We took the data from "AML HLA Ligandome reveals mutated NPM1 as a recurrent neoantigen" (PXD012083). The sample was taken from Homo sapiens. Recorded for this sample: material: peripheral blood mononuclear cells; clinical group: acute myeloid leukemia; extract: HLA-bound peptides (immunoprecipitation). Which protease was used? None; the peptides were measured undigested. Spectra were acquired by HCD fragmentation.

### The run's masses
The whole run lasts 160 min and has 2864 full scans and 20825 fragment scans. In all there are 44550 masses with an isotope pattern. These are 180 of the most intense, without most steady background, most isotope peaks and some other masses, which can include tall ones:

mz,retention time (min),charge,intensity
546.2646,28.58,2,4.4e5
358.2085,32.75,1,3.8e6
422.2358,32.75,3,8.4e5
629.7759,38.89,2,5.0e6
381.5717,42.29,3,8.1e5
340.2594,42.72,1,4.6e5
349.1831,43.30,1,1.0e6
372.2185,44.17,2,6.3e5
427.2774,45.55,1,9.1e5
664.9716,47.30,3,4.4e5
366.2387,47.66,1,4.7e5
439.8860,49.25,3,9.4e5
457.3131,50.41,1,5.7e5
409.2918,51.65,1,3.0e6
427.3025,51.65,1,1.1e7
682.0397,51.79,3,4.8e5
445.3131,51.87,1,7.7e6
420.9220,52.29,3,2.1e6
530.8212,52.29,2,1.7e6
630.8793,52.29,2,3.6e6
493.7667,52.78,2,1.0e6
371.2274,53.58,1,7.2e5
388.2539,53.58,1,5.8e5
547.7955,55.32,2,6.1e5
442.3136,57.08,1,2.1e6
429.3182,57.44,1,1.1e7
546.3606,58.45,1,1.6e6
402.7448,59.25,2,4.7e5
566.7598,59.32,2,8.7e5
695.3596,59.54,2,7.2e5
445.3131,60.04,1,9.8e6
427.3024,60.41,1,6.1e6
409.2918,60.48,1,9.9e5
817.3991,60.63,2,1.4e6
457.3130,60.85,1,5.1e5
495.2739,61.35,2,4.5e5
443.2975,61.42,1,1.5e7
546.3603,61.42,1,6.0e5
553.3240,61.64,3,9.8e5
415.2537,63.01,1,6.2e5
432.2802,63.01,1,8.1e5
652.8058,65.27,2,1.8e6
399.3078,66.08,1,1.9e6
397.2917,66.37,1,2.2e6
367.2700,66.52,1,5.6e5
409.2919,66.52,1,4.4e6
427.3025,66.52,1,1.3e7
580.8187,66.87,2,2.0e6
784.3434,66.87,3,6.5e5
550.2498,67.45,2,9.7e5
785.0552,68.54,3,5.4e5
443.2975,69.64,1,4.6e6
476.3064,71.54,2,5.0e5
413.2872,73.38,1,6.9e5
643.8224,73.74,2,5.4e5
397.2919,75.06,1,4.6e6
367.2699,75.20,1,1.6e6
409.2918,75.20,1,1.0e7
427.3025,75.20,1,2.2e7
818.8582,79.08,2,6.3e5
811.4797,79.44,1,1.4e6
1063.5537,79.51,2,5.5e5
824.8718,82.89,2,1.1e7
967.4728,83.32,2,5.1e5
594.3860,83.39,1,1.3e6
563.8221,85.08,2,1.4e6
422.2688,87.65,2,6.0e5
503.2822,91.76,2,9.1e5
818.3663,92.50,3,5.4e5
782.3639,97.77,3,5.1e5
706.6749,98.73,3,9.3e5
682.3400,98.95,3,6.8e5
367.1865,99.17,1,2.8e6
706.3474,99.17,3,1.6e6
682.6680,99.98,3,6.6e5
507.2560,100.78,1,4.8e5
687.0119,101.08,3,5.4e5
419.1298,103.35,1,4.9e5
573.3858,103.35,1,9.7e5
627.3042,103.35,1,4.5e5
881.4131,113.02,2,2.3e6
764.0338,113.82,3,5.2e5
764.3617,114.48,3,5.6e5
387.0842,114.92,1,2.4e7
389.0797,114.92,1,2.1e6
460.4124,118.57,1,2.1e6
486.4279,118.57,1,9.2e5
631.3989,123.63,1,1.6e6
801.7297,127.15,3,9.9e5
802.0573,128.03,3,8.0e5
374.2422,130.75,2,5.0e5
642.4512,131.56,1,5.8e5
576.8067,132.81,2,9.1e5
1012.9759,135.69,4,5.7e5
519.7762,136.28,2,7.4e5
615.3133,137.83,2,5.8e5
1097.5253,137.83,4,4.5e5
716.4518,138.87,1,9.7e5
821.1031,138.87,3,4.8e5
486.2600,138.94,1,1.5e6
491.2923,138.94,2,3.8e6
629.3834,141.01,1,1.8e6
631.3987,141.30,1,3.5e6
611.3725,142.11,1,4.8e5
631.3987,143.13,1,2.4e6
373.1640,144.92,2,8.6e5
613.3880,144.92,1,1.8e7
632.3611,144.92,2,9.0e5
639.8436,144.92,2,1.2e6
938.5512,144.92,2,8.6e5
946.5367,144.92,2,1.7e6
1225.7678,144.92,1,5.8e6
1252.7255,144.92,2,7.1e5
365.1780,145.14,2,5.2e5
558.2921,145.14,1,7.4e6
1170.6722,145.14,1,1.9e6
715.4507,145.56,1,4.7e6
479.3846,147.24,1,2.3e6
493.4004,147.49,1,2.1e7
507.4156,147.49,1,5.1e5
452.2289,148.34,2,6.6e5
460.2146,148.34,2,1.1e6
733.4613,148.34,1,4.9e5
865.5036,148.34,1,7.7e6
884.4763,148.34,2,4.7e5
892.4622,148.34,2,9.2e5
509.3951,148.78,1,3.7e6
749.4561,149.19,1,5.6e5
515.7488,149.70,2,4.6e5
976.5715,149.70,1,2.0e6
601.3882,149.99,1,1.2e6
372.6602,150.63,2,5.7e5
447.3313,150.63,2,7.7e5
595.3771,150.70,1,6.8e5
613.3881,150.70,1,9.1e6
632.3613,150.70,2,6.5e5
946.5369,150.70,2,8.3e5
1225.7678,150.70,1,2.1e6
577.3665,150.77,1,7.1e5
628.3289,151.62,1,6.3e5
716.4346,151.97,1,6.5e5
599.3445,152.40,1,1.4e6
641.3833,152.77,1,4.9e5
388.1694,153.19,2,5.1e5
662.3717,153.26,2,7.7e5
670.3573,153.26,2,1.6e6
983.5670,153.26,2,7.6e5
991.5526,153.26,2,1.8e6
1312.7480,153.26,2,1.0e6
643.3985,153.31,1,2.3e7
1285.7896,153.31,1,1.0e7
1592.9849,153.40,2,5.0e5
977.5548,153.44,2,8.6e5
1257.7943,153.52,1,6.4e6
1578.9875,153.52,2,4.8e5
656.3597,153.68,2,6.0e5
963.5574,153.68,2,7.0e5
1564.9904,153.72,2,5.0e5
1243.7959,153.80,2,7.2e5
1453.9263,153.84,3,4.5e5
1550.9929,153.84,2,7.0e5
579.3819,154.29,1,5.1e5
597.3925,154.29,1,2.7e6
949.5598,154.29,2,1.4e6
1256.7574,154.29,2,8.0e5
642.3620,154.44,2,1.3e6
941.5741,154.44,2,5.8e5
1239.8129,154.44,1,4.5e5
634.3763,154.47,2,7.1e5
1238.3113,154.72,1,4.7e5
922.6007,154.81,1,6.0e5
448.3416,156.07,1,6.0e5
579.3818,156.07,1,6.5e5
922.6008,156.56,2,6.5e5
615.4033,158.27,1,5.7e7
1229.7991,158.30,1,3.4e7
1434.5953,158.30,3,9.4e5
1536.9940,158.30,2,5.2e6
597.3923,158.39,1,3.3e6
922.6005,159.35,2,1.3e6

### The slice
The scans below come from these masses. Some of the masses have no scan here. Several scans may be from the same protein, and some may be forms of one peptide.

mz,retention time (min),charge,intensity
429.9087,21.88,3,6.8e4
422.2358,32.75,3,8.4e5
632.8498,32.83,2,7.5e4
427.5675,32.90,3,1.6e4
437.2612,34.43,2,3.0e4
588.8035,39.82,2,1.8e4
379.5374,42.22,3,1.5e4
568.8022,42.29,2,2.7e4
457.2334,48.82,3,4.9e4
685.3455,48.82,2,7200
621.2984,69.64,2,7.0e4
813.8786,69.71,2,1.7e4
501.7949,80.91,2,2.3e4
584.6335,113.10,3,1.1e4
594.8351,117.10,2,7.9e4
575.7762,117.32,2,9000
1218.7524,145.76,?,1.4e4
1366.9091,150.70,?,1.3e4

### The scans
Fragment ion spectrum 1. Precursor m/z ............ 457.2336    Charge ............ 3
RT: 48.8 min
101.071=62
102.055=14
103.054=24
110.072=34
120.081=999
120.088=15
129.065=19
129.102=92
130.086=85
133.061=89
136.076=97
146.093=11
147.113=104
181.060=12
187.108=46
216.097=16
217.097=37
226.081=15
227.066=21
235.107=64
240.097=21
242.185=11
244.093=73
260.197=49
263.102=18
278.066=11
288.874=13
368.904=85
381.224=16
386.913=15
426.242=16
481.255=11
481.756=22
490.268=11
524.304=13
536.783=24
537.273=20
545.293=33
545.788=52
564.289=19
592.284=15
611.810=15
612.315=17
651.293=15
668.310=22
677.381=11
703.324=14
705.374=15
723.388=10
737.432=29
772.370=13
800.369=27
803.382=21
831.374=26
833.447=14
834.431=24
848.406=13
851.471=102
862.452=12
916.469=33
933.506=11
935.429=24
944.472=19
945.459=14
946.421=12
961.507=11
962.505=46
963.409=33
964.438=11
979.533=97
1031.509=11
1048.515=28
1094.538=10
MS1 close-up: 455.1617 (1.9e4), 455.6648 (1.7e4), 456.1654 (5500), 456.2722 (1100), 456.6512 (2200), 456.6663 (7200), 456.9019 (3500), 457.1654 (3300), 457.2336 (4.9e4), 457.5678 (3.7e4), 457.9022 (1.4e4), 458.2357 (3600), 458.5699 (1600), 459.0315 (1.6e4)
Sequence: FDQQNGRTYLK
Match confidence: 0.99
Protein: Histone H1.10 (H1-10, Q92522)
Fragment assignments: y1 = 147.11 | y2 = 260.20 | y4 = 524.30 | y6 = 737.43 | y7 = 851.47 | y7 2+ = 426.24 | y8 = 979.53 | y8 2+ = 490.27 | y10 2+ = 611.81 | b2 = 263.10 | y1-H2O = 129.10 | y1-NH3 = 130.09 | y2-H2O = 242.19 | y8-H2O = 961.51 | y8-NH3 = 962.51 | y8-NH3 2+ = 481.76 | y9-H2O 2+ = 545.29 | y9-NH3 2+ = 545.79 | a2 = 235.11 | internal-DQ-CO = 216.10 | internal-DQ = 244.09 | imm(Q) = 101.07 | imm(F) = 120.08 | imm(Y) = 136.08 | y10 2+ iso1 = 612.32

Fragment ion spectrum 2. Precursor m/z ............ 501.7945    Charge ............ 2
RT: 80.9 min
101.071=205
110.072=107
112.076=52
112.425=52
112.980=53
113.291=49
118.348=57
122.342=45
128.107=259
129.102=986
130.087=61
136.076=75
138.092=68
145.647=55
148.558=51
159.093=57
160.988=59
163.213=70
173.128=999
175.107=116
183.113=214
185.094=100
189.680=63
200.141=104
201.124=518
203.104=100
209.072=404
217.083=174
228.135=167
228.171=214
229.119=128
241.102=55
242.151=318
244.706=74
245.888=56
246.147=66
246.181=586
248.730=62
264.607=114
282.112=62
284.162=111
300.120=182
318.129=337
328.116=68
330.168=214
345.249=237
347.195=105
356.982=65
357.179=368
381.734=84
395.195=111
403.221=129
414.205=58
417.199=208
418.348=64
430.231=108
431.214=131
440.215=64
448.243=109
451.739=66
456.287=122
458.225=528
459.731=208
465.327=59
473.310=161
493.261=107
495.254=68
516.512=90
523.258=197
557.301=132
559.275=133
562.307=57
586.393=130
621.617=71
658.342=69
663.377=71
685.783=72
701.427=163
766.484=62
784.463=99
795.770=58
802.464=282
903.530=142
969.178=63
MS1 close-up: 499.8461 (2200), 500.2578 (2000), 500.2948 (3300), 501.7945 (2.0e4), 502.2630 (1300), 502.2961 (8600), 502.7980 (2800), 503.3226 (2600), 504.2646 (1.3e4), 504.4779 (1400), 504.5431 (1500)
Sequence: VTTDIQVKV
Match confidence: 0.99
Protein: Transcription elongation factor SPT5 (SUPT5H, O00267)
Fragment assignments: y2 = 246.18 | y3 = 345.25 | y4 = 473.31 | y5 = 586.39 | y6 = 701.43 | y7 = 802.46 | b2 = 201.12 | b4 = 417.20 | b6 = 658.34 | y2-H2O = 228.17 | y4-NH3 = 456.29 | y7-H2O = 784.46 | b2-H2O = 183.11 | b3-H2O = 284.16 | a2 = 173.13 | internal-TTD-H2O = 300.12 | internal-TTD = 318.13 | internal-TDI = 330.17 | internal-DIQ = 357.18 | internal-TTDI = 431.21 | internal-TDIQ = 458.23 | imm(Q) = 101.07

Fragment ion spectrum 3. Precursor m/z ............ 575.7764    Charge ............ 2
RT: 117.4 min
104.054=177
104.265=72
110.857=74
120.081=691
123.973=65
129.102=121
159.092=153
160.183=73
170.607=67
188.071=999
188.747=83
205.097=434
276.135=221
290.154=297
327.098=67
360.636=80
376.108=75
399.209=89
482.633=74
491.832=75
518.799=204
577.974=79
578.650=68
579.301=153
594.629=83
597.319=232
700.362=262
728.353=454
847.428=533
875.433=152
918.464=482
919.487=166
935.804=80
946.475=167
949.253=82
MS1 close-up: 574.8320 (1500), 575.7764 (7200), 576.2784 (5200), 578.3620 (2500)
Sequence: RQNPTMFAW
Match confidence: 0.99
Protein: Paired box protein Pax-2 (PAX2, Q02962) (or a close relative)
Fragment assignments: y1 = 205.10 | y2 = 276.14 | b3 = 399.21 | b5 = 597.32 | b6 = 728.35 | b7 = 875.43 | b8 = 946.48 | b5-H2O = 579.30 | b5-H2O 2+ = 290.15 | a6 = 700.36 | a7 = 847.43 | a8 = 918.46 | imm(M) = 104.05 | imm(F) = 120.08 | imm(W) = 159.09

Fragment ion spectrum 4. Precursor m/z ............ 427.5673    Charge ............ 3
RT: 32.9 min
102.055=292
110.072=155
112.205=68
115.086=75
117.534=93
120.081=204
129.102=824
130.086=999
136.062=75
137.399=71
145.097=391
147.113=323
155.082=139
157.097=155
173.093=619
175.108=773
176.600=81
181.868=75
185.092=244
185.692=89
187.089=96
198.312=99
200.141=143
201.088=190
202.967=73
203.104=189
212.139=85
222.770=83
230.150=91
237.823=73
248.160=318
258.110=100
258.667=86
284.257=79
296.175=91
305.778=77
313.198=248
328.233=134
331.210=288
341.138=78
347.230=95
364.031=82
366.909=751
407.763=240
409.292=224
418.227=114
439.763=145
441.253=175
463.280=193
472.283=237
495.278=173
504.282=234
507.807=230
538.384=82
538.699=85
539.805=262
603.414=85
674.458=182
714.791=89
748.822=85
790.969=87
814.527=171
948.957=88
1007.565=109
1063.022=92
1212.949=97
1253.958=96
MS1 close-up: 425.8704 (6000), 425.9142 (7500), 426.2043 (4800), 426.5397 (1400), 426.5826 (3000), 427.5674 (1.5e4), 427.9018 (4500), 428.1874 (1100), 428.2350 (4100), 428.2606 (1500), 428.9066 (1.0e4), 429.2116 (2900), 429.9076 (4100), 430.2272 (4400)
Sequence: TTAEGM[Oxidation]AKKVTK
Match confidence: 0.99
Protein: Histone H1.10 (H1-10, Q92522)
Fragment assignments: y1 = 147.11 | y2 = 248.16 | y3 = 347.23 | y5 = 603.41 | y6 = 674.46 | y8 2+ = 439.76 | y9 = 1007.57 | y9 2+ = 504.28 | y10 2+ = 539.81 | b2 = 203.10 | y1-H2O = 129.10 | y1-NH3 = 130.09 | y2-H2O = 230.15 | y8-CH4SO 2+ = 407.76 | y9-CH4SO 2+ = 472.28 | y9-H2O 2+ = 495.28 | b2-H2O = 185.09 | a2 = 175.11 | internal-AEG = 258.11 | internal-AKK = 328.23 | imm(E) = 102.06

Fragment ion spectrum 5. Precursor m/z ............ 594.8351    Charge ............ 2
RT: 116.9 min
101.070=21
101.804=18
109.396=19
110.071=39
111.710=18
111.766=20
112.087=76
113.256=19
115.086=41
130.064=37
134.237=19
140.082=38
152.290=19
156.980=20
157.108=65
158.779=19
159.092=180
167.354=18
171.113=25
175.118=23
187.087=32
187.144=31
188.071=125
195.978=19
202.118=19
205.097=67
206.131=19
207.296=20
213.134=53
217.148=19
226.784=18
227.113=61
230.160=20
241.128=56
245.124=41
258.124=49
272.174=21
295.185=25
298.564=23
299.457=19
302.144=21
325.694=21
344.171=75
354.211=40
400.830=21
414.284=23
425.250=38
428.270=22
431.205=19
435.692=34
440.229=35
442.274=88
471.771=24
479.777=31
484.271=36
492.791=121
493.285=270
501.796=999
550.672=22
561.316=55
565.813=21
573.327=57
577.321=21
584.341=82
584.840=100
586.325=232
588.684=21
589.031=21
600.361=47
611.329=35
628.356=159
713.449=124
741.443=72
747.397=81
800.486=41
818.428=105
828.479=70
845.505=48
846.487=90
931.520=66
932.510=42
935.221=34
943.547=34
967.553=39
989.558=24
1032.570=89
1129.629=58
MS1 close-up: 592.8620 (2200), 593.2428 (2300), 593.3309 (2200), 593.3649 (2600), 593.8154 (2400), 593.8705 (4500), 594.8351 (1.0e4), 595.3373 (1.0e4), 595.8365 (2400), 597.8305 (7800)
Sequence: RTLAWISRW
Match confidence: 0.99
Protein: Galectin-12 (LGALS12, Q96DT0)
Fragment assignments: y1 = 205.10 | y4 = 561.32 | y5 = 747.40 | y6 = 818.43 | y7 = 931.52 | y8 = 1032.57 | b4 = 442.27 | b5 = 628.36 | b6 = 741.44 | b7 = 828.48 | b8 2+ = 492.79 | y1-H2O = 187.09 | y2-NH3 = 344.17 | y3-NH3 = 431.21 | b2-NH3 = 241.13 | b3-NH3 = 354.21 | b4-NH3 = 425.25 | b5-NH3 = 611.33 | b8-NH3 = 967.55 | b8-NH3 2+ = 484.27 | a2 = 230.16 | a4 = 414.28 | a5 = 600.36 | a6 = 713.45 | precursor-NH3 2+ = 586.33 | imm(R-NH3) = 112.09 | imm(W) = 159.09

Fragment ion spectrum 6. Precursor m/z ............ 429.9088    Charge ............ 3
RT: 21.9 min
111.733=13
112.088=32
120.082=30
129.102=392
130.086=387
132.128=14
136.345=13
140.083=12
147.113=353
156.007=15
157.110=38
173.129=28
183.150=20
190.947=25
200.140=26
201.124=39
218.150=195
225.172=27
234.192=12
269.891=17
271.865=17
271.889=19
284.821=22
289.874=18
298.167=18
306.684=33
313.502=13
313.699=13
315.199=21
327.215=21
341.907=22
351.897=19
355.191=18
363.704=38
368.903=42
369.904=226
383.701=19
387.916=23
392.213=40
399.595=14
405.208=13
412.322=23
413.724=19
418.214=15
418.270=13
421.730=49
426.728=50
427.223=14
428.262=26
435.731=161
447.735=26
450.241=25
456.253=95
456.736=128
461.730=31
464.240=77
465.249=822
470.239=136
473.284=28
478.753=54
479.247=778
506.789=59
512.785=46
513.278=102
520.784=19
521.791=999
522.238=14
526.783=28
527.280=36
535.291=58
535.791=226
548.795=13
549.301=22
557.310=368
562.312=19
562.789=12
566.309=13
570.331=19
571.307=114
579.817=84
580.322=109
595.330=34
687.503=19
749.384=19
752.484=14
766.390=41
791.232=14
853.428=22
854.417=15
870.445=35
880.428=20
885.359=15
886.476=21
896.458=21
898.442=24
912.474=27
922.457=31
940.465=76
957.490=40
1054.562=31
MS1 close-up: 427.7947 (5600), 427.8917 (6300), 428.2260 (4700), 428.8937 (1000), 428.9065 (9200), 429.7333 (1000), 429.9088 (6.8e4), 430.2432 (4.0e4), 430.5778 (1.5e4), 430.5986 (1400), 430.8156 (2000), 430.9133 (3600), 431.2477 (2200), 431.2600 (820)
Sequence: RLGERNGSSLAK
Match confidence: 0.99
Protein: Histone H1.10 (H1-10, Q92522)
Fragment assignments: y1 = 147.11 | y2 = 218.15 | y4 = 418.27 | y6 = 562.31 | y11 2+ = 566.31 | b3 = 327.22 | b4 = 456.25 | b5 2+ = 306.68 | b6 2+ = 363.70 | b7 2+ = 392.21 | b8 = 870.45 | b8 2+ = 435.73 | b9 = 957.49 | b9 2+ = 479.25 | b10 2+ = 535.79 | b11 2+ = 571.31 | y1-H2O = 129.10 | y1-NH3 = 130.09 | y2-H2O = 200.14 | y2-NH3 = 201.12 | y11-H2O 2+ = 557.31 | b5-NH3 = 595.33 | b5-NH3 2+ = 298.17 | b6-NH3 2+ = 355.19 | b7-NH3 = 766.39 | b7-NH3 2+ = 383.70 | b8-NH3 = 853.43 | b8-H2O 2+ = 426.73 | b8-NH3 2+ = 427.22 | b9-NH3 = 940.47 | b9-H2O 2+ = 470.24 | b10-H2O 2+ = 526.78 | b10-NH3 2+ = 527.28 | b11-NH3 2+ = 562.79 | a4 = 428.26 | imm(R-NH3) = 112.09

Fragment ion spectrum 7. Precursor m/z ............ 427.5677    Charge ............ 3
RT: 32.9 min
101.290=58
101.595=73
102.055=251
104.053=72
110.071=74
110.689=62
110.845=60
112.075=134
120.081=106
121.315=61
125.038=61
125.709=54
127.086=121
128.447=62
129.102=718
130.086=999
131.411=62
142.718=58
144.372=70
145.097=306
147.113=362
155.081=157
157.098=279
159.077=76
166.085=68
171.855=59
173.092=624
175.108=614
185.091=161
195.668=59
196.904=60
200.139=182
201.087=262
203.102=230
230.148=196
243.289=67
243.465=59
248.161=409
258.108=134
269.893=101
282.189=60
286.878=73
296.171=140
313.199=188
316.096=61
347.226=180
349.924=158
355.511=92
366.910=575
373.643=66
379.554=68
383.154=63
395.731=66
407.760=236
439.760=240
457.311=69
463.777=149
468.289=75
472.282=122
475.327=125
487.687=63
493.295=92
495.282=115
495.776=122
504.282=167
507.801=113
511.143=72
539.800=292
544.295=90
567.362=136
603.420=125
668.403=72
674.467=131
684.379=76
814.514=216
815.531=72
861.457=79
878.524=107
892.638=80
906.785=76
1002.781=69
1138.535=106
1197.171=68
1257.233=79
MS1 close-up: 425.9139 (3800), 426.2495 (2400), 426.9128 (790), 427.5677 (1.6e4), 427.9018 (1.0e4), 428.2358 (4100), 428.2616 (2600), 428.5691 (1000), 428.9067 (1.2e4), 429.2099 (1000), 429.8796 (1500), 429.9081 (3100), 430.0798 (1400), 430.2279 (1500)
Same precursor as scan 4 and at about the same time. The peaks in common include scan 4's y1, y2, y3, y5, y6, y8 2+, y9 2+ and y10 2+.
Sequence: TTAEGM[Oxidation]AKKVTK
Match confidence: 0.99
Protein: Histone H1.10 (H1-10, Q92522)
Fragment assignments: y1 = 147.11 | y2 = 248.16 | y3 = 347.23 | y4 = 475.33 | y5 = 603.42 | y6 = 674.47 | y8 = 878.52 | y8 2+ = 439.76 | y9 2+ = 504.28 | y10 2+ = 539.80 | b2 = 203.10 | y1-H2O = 129.10 | y1-NH3 = 130.09 | y2-H2O = 230.15 | y4-H2O = 457.31 | y8-CH4SO = 814.51 | y8-CH4SO 2+ = 407.76 | y9-CH4SO 2+ = 472.28 | y9-H2O 2+ = 495.28 | y9-NH3 2+ = 495.78 | y10-CH4SO 2+ = 507.80 | b2-H2O = 185.09 | a2 = 175.11 | internal-AEG = 258.11 | imm(E) = 102.06 | imm(M) = 104.05

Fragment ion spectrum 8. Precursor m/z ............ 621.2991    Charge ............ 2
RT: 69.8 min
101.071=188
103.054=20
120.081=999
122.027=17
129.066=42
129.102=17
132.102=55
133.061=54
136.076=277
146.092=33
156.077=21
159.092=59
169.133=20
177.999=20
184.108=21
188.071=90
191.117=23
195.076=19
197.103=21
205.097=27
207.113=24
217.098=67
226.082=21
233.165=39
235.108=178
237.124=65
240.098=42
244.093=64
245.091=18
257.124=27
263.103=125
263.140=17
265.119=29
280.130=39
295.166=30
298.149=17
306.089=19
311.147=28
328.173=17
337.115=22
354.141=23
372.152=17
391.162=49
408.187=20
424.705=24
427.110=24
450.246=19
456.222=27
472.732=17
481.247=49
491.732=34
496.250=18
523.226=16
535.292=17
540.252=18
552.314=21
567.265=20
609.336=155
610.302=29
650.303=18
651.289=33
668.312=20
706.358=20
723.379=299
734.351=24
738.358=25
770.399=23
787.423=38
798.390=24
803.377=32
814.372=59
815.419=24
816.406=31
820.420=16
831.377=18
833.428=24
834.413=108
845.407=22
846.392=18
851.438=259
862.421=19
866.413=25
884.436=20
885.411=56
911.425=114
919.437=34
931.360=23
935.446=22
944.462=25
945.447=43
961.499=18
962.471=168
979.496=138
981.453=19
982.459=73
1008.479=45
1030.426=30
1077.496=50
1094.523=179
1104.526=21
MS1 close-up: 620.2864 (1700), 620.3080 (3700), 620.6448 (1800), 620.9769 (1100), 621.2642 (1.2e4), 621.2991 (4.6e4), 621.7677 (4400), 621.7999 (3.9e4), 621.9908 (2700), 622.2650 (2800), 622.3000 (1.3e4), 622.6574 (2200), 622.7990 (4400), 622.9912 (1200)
Relative to scan 1, this peptide measures about 128.10 Da lighter. Recurring here: scan 1's b2. Moved by the same mass: that scan's y2 to 132.10 (y1 here), y6 to 609.34 (y5 here), y7 to 723.38 (y6 here), y8 to 851.44 (y7 here).
Sequence: FDQQNGRTYL
Match confidence: 0.99
Protein: Histone H1.10 (H1-10, Q92522)
Fragment assignments: y1 = 132.10 | y2 = 295.17 | y4 = 552.31 | y5 = 609.34 | y6 = 723.38 | y7 = 851.44 | y8 = 979.50 | y9 = 1094.52 | b2 = 263.10 | b3 = 391.16 | b7 = 846.39 | y4-NH3 = 535.29 | y6-NH3 = 706.36 | y7-H2O = 833.43 | y7-NH3 = 834.41 | y8-NH3 = 962.47 | y8-H2O 2+ = 481.25 | y9-NH3 = 1077.50 | b2-H2O = 245.09 | a2 = 235.11 | internal-TY-CO = 237.12 | internal-DQ = 244.09 | internal-QQ = 257.12 | internal-TY = 265.12 | internal-NGR = 328.17 | internal-DQQ = 372.15 | imm(Q) = 101.07 | imm(F) = 120.08 | imm(Y) = 136.08

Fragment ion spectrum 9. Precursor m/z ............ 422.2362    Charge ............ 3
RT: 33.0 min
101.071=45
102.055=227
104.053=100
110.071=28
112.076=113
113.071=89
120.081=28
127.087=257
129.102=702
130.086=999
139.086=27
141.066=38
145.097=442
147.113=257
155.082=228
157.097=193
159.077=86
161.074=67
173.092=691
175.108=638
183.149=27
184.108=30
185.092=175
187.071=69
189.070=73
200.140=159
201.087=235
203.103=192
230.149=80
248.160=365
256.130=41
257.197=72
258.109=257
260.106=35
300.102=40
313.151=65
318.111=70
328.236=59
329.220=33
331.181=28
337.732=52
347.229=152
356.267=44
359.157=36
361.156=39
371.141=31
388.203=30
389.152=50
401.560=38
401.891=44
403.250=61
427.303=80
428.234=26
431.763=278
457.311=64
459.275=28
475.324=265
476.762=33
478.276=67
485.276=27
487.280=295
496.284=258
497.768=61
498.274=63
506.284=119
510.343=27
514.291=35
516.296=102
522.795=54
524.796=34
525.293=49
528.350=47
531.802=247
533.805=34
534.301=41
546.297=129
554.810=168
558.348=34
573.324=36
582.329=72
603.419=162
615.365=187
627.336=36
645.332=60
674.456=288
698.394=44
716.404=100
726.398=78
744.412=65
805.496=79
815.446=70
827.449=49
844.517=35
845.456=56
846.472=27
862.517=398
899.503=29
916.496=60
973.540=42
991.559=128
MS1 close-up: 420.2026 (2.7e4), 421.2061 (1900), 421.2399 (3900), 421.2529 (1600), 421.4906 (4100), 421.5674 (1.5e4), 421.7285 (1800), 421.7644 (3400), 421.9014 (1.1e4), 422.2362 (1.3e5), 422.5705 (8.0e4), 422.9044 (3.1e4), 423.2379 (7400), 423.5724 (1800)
Compared with scan 4, this peptide measures about 15.99 Da lighter. Recurring here: scan 4's b2, y1, y2, y3, y5 and y6. Shifted by that mass, divided by the ion's charge: scan 4's y8 2+ to 431.76, y9 to 991.56, y9 2+ to 496.28, y10 2+ to 531.80.
Sequence: TTAEGMAKKVTK
Match confidence: 0.99
Protein: Histone H1.10 (H1-10, Q92522)
Fragment assignments: y1 = 147.11 | y2 = 248.16 | y3 = 347.23 | y4 = 475.32 | y5 = 603.42 | y6 = 674.46 | y6 2+ = 337.73 | y7 = 805.50 | y7 2+ = 403.25 | y8 = 862.52 | y8 2+ = 431.76 | y9 = 991.56 | y9 2+ = 496.28 | y10 2+ = 531.80 | y11 2+ = 582.33 | b2 = 203.10 | y1-H2O = 129.10 | y1-NH3 = 130.09 | y2-H2O = 230.15 | y3-H2O = 329.22 | y4-H2O = 457.31 | y9-H2O = 973.54 | y9-H2O 2+ = 487.28 | y10-H2O 2+ = 522.80 | y11-H2O 2+ = 573.32 | b2-H2O = 185.09 | b3-H2O = 256.13 | a2 = 175.11 | internal-TA-CO = 145.10 | internal-TA-H2O = 155.08 | internal-EG-CO = 159.08 | internal-GM-CO = 161.07 | internal-TA = 173.09 | internal-EG = 187.07 | internal-GM = 189.07 | internal-AK = 200.14 | internal-AE = 201.09 | internal-KK = 257.20 | internal-AEG = 258.11 | internal-GMA = 260.11 | internal-EGM-H2O = 300.10 | internal-EGM = 318.11 | internal-AKK = 328.24 | internal-MAK = 331.18 | internal-KKV = 356.27 | internal-TAEG = 359.16 | internal-GMAK = 388.20 | internal-AEGM = 389.15 | internal-AKKV = 427.30 | internal-MAKK = 459.28 | imm(E) = 102.06 | imm(M) = 104.05

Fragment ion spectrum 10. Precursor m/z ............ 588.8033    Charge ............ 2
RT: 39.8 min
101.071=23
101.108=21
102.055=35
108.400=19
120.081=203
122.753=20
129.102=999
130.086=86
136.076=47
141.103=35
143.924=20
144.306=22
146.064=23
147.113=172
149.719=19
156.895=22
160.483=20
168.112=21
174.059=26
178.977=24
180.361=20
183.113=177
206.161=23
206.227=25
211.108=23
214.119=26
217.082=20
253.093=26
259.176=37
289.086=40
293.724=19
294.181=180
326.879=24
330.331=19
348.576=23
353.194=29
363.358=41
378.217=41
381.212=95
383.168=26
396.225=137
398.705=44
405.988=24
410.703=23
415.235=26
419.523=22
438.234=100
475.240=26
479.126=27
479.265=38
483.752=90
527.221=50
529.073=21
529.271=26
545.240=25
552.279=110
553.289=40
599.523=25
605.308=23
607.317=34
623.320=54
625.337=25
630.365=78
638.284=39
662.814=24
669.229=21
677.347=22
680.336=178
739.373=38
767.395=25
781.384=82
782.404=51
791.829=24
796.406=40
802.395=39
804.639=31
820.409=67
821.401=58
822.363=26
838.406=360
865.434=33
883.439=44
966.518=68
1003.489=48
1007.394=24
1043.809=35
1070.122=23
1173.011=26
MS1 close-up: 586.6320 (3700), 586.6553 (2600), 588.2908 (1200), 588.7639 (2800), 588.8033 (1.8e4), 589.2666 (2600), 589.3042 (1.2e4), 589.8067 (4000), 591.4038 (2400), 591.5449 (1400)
Sequence: [Gln->pyro-Glu]-QVKGTGANGSFK
Match confidence: 0.99
Protein: Histone H1.10 (H1-10, Q92522)
Fragment assignments: y1 = 147.11 | y2 = 294.18 | y3 = 381.21 | y4 = 438.23 | y5 = 552.28 | y6 = 623.32 | y7 = 680.34 | y8 = 781.38 | y9 = 838.41 | y10 2+ = 483.75 | b2 = 211.11 | b4 = 396.23 | b7 = 625.34 | b8 = 739.37 | b9 = 796.41 | b9 2+ = 398.71 | b10 = 883.44 | y1-H2O = 129.10 | y1-NH3 = 130.09 | y6-H2O = 605.31 | y9-H2O 2+ = 410.70 | y10-NH3 2+ = 475.24 | b4-H2O = 378.22 | b5-H2O = 479.27 | b7-H2O = 607.32 | a2 = 183.11 | imm(Q) = 101.07 | imm(K) = 101.11 | imm(F) = 120.08

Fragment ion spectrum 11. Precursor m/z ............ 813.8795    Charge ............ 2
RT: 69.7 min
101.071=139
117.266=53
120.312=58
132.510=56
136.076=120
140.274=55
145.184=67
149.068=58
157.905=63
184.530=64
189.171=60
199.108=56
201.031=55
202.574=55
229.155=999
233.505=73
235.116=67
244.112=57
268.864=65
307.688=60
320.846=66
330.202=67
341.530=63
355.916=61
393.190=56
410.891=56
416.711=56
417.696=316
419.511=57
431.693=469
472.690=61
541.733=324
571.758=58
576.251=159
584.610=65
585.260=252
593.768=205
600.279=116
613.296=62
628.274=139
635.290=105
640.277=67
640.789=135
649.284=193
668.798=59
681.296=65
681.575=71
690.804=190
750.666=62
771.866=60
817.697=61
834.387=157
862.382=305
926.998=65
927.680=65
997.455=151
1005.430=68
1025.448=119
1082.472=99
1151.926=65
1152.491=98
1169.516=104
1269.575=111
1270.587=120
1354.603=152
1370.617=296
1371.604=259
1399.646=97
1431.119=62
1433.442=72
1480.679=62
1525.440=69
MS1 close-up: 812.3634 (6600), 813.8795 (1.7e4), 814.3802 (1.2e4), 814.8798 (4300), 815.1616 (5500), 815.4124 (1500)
Sequence: [Gln->pyro-Glu]-QDGSRTPHYGSQTPL
Match confidence: 0.99
Protein: Transcription elongation factor SPT5 (SUPT5H, O00267)
Fragment assignments: y2 = 229.16 | y3 = 330.20 | b6 = 628.27 | b8 = 862.38 | b8 2+ = 431.69 | b9 = 1025.45 | b10 = 1082.47 | b10 2+ = 541.73 | b11 = 1169.52 | b11 2+ = 585.26 | b12 2+ = 649.28 | b11-NH3 = 1152.49 | b11-H2O 2+ = 576.25 | b12-H2O 2+ = 640.28 | b13-H2O 2+ = 690.80 | a6 = 600.28 | a8 = 834.39 | a9 = 997.46 | internal-TP = 199.11 | imm(Q) = 101.07 | imm(Y) = 136.08

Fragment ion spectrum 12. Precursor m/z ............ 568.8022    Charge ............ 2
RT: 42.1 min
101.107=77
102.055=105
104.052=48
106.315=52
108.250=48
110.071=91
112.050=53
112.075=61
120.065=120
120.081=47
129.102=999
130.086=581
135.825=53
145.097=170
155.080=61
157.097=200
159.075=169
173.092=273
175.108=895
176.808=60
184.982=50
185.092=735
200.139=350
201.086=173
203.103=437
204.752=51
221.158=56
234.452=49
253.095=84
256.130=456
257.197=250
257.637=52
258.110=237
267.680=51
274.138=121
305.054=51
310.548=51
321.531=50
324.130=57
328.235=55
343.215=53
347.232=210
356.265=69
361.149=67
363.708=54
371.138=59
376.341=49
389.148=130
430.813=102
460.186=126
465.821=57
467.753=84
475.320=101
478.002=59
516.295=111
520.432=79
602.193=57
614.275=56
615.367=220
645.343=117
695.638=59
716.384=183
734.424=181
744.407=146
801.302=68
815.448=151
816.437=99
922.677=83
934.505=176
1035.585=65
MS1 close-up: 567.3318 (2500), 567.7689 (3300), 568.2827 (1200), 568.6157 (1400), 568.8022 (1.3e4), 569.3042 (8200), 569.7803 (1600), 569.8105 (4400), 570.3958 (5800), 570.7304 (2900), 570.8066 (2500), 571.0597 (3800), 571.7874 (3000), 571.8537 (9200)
Relative to scan 9, the neutral mass is about 128.10 Da lighter. Recurring here: scan 9's b2. Moved by the same mass, divided by the ion's charge: scan 9's y2 to 120.07 (y1 here), y4 to 347.23 (y3 here), y5 to 475.32 (y4 here), y8 to 734.42 (y7 here), y10 2+ to 467.75 (y9 2+ here).
Sequence: TTAEGMAKKVT
Match confidence: 0.99
Protein: Histone H1.10 (H1-10, Q92522)
Fragment assignments: y1 = 120.07 | y3 = 347.23 | y4 = 475.32 | y7 = 734.42 | y9 = 934.51 | y9 2+ = 467.75 | b2 = 203.10 | b3 = 274.14 | y1-H2O = 102.06 | b2-H2O = 185.09 | b3-H2O = 256.13 | a2 = 175.11 | internal-AEG = 258.11 | internal-AKK = 328.24 | internal-KKV = 356.27 | internal-AEGM = 389.15 | imm(K) = 101.11 | imm(M) = 104.05

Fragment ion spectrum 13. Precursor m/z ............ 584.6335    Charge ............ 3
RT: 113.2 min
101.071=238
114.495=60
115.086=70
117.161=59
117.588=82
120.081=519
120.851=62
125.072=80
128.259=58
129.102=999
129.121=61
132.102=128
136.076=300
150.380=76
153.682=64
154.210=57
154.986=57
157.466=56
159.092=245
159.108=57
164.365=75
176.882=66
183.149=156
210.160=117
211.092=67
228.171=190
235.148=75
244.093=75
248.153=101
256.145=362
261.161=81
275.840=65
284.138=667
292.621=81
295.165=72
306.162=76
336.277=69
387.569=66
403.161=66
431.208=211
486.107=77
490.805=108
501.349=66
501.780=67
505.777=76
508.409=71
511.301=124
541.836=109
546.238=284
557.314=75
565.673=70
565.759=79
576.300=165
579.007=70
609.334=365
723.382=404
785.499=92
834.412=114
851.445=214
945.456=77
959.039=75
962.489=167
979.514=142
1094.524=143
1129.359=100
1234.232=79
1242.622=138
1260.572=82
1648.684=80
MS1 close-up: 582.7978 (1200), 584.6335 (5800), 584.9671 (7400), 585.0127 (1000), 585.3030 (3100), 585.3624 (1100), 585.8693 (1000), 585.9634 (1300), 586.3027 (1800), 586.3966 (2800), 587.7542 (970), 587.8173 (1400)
Relative to scan 8, this peptide measures about 510.30 Da heavier. The peaks in common include that scan's y1, y2, y5, y6, y7, y8 and y9.
Sequence: KVPWFDQQNGRTYL
Match confidence: 0.99
Protein: Histone H1.10 (H1-10, Q92522)
Fragment assignments: y1 = 132.10 | y2 = 295.17 | y5 = 609.33 | y6 = 723.38 | y7 = 851.45 | y8 = 979.51 | y9 = 1094.52 | b2 = 228.17 | b4 = 511.30 | y7-NH3 = 834.41 | b2-H2O = 210.16 | internal-PWF = 431.21 | internal-PWFD = 546.24 | imm(Q) = 101.07 | imm(F) = 120.08 | imm(Y) = 136.08 | imm(W) = 159.09

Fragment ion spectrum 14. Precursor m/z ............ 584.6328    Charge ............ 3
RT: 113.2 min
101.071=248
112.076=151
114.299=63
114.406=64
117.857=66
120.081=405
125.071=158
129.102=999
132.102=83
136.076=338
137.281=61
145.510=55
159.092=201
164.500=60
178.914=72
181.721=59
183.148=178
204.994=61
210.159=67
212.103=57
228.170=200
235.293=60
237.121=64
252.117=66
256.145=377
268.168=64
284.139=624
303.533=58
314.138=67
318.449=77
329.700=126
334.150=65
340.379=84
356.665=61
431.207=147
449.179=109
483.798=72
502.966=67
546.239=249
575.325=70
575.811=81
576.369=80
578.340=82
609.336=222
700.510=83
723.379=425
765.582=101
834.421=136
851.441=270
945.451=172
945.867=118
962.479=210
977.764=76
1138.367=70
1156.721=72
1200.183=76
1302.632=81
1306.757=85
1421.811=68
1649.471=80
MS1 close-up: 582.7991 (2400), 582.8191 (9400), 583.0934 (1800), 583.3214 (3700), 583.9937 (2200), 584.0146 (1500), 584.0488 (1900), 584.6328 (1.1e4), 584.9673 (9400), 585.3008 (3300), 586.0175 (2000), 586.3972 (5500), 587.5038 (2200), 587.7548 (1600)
The same precursor as scan 13 and at about the same time. Shared peaks include that scan's b2, y1, y5, y6 and y7.
Sequence: KVPWFDQQNGRTYL
Match confidence: 0.90
Protein: Histone H1.10 (H1-10, Q92522)
Fragment assignments: y1 = 132.10 | y5 = 609.34 | y6 = 723.38 | y7 = 851.44 | b2 = 228.17 | b2-H2O = 210.16 | internal-PWF = 431.21 | internal-WFD = 449.18 | internal-PWFD = 546.24 | imm(Q) = 101.07 | imm(F) = 120.08 | imm(Y) = 136.08 | imm(W) = 159.09

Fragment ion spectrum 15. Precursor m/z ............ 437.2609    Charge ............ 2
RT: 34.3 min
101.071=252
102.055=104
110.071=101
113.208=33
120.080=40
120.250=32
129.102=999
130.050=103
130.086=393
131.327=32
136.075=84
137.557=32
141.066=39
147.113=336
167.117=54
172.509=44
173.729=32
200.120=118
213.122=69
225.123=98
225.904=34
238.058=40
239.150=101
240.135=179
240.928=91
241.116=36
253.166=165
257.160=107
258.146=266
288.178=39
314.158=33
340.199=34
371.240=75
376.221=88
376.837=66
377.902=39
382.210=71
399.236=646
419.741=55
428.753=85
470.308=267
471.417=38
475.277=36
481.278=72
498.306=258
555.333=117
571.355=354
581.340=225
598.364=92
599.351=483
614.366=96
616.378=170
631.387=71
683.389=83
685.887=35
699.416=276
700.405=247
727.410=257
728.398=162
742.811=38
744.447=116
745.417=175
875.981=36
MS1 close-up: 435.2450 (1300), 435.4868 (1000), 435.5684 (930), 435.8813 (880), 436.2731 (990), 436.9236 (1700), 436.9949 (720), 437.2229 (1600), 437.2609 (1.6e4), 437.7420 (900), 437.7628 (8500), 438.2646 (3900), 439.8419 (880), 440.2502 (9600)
Sequence: KQALGGATK
Match confidence: 0.85
Protein: Complexin-1 (CPLX1, O14810) (or a close relative)
Fragment assignments: y1 = 147.11 | y4 = 376.22 | y8 = 745.42 | b2 = 257.16 | b5 = 498.31 | b6 = 555.33 | b8 = 727.41 | y1-H2O = 129.10 | y1-NH3 = 130.09 | y7-H2O = 599.35 | y8-NH3 = 728.40 | b2-H2O = 239.15 | b2-NH3 = 240.14 | b5-NH3 = 481.28 | a5 = 470.31 | a8 = 699.42 | precursor-NH3 2+ = 428.75 | imm(Q) = 101.07

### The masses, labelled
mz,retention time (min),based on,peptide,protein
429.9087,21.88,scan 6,RLGERNGSSLAK,H1-10
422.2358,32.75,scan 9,TTAEGMAKKVTK,H1-10
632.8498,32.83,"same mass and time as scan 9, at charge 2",TTAEGMAKKVTK,H1-10
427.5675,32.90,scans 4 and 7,TTAEGM[Oxidation]AKKVTK,H1-10
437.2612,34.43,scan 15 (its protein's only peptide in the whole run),KQALGGATK,CPLX1 (or a close relative) (rests on one peptide)
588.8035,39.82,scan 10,[Gln->pyro-Glu]-QVKGTGANGSFK,H1-10
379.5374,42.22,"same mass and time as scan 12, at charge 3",TTAEGMAKKVT,H1-10
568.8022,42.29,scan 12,TTAEGMAKKVT,H1-10
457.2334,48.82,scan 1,FDQQNGRTYLK,H1-10
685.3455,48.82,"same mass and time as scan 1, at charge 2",FDQQNGRTYLK,H1-10
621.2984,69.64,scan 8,FDQQNGRTYL,H1-10
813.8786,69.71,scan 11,[Gln->pyro-Glu]-QDGSRTPHYGSQTPL,SUPT5H
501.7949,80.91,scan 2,VTTDIQVKV,SUPT5H
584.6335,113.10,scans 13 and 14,KVPWFDQQNGRTYL,H1-10
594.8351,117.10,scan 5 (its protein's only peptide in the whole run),RTLAWISRW,LGALS12 (rests on one peptide)
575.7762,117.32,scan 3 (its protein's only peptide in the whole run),RQNPTMFAW,PAX2 (or a close relative) (rests on one peptide)
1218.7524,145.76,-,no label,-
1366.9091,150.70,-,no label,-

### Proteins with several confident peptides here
- Scans 1, 4, 6, 7, 8, 9, 10, 12, 13 and 14: 7 peptides of Histone H1.10 (H1-10, Q92522). These scans cover residues 12-23, 58-69, 76-90 and 104-115 of its 213 residues.
- Scans 2 and 11: 2 peptides of Transcription elongation factor SPT5 (SUPT5H, O00267). These scans cover residues 794-808 and 980-988 of its 1087 residues.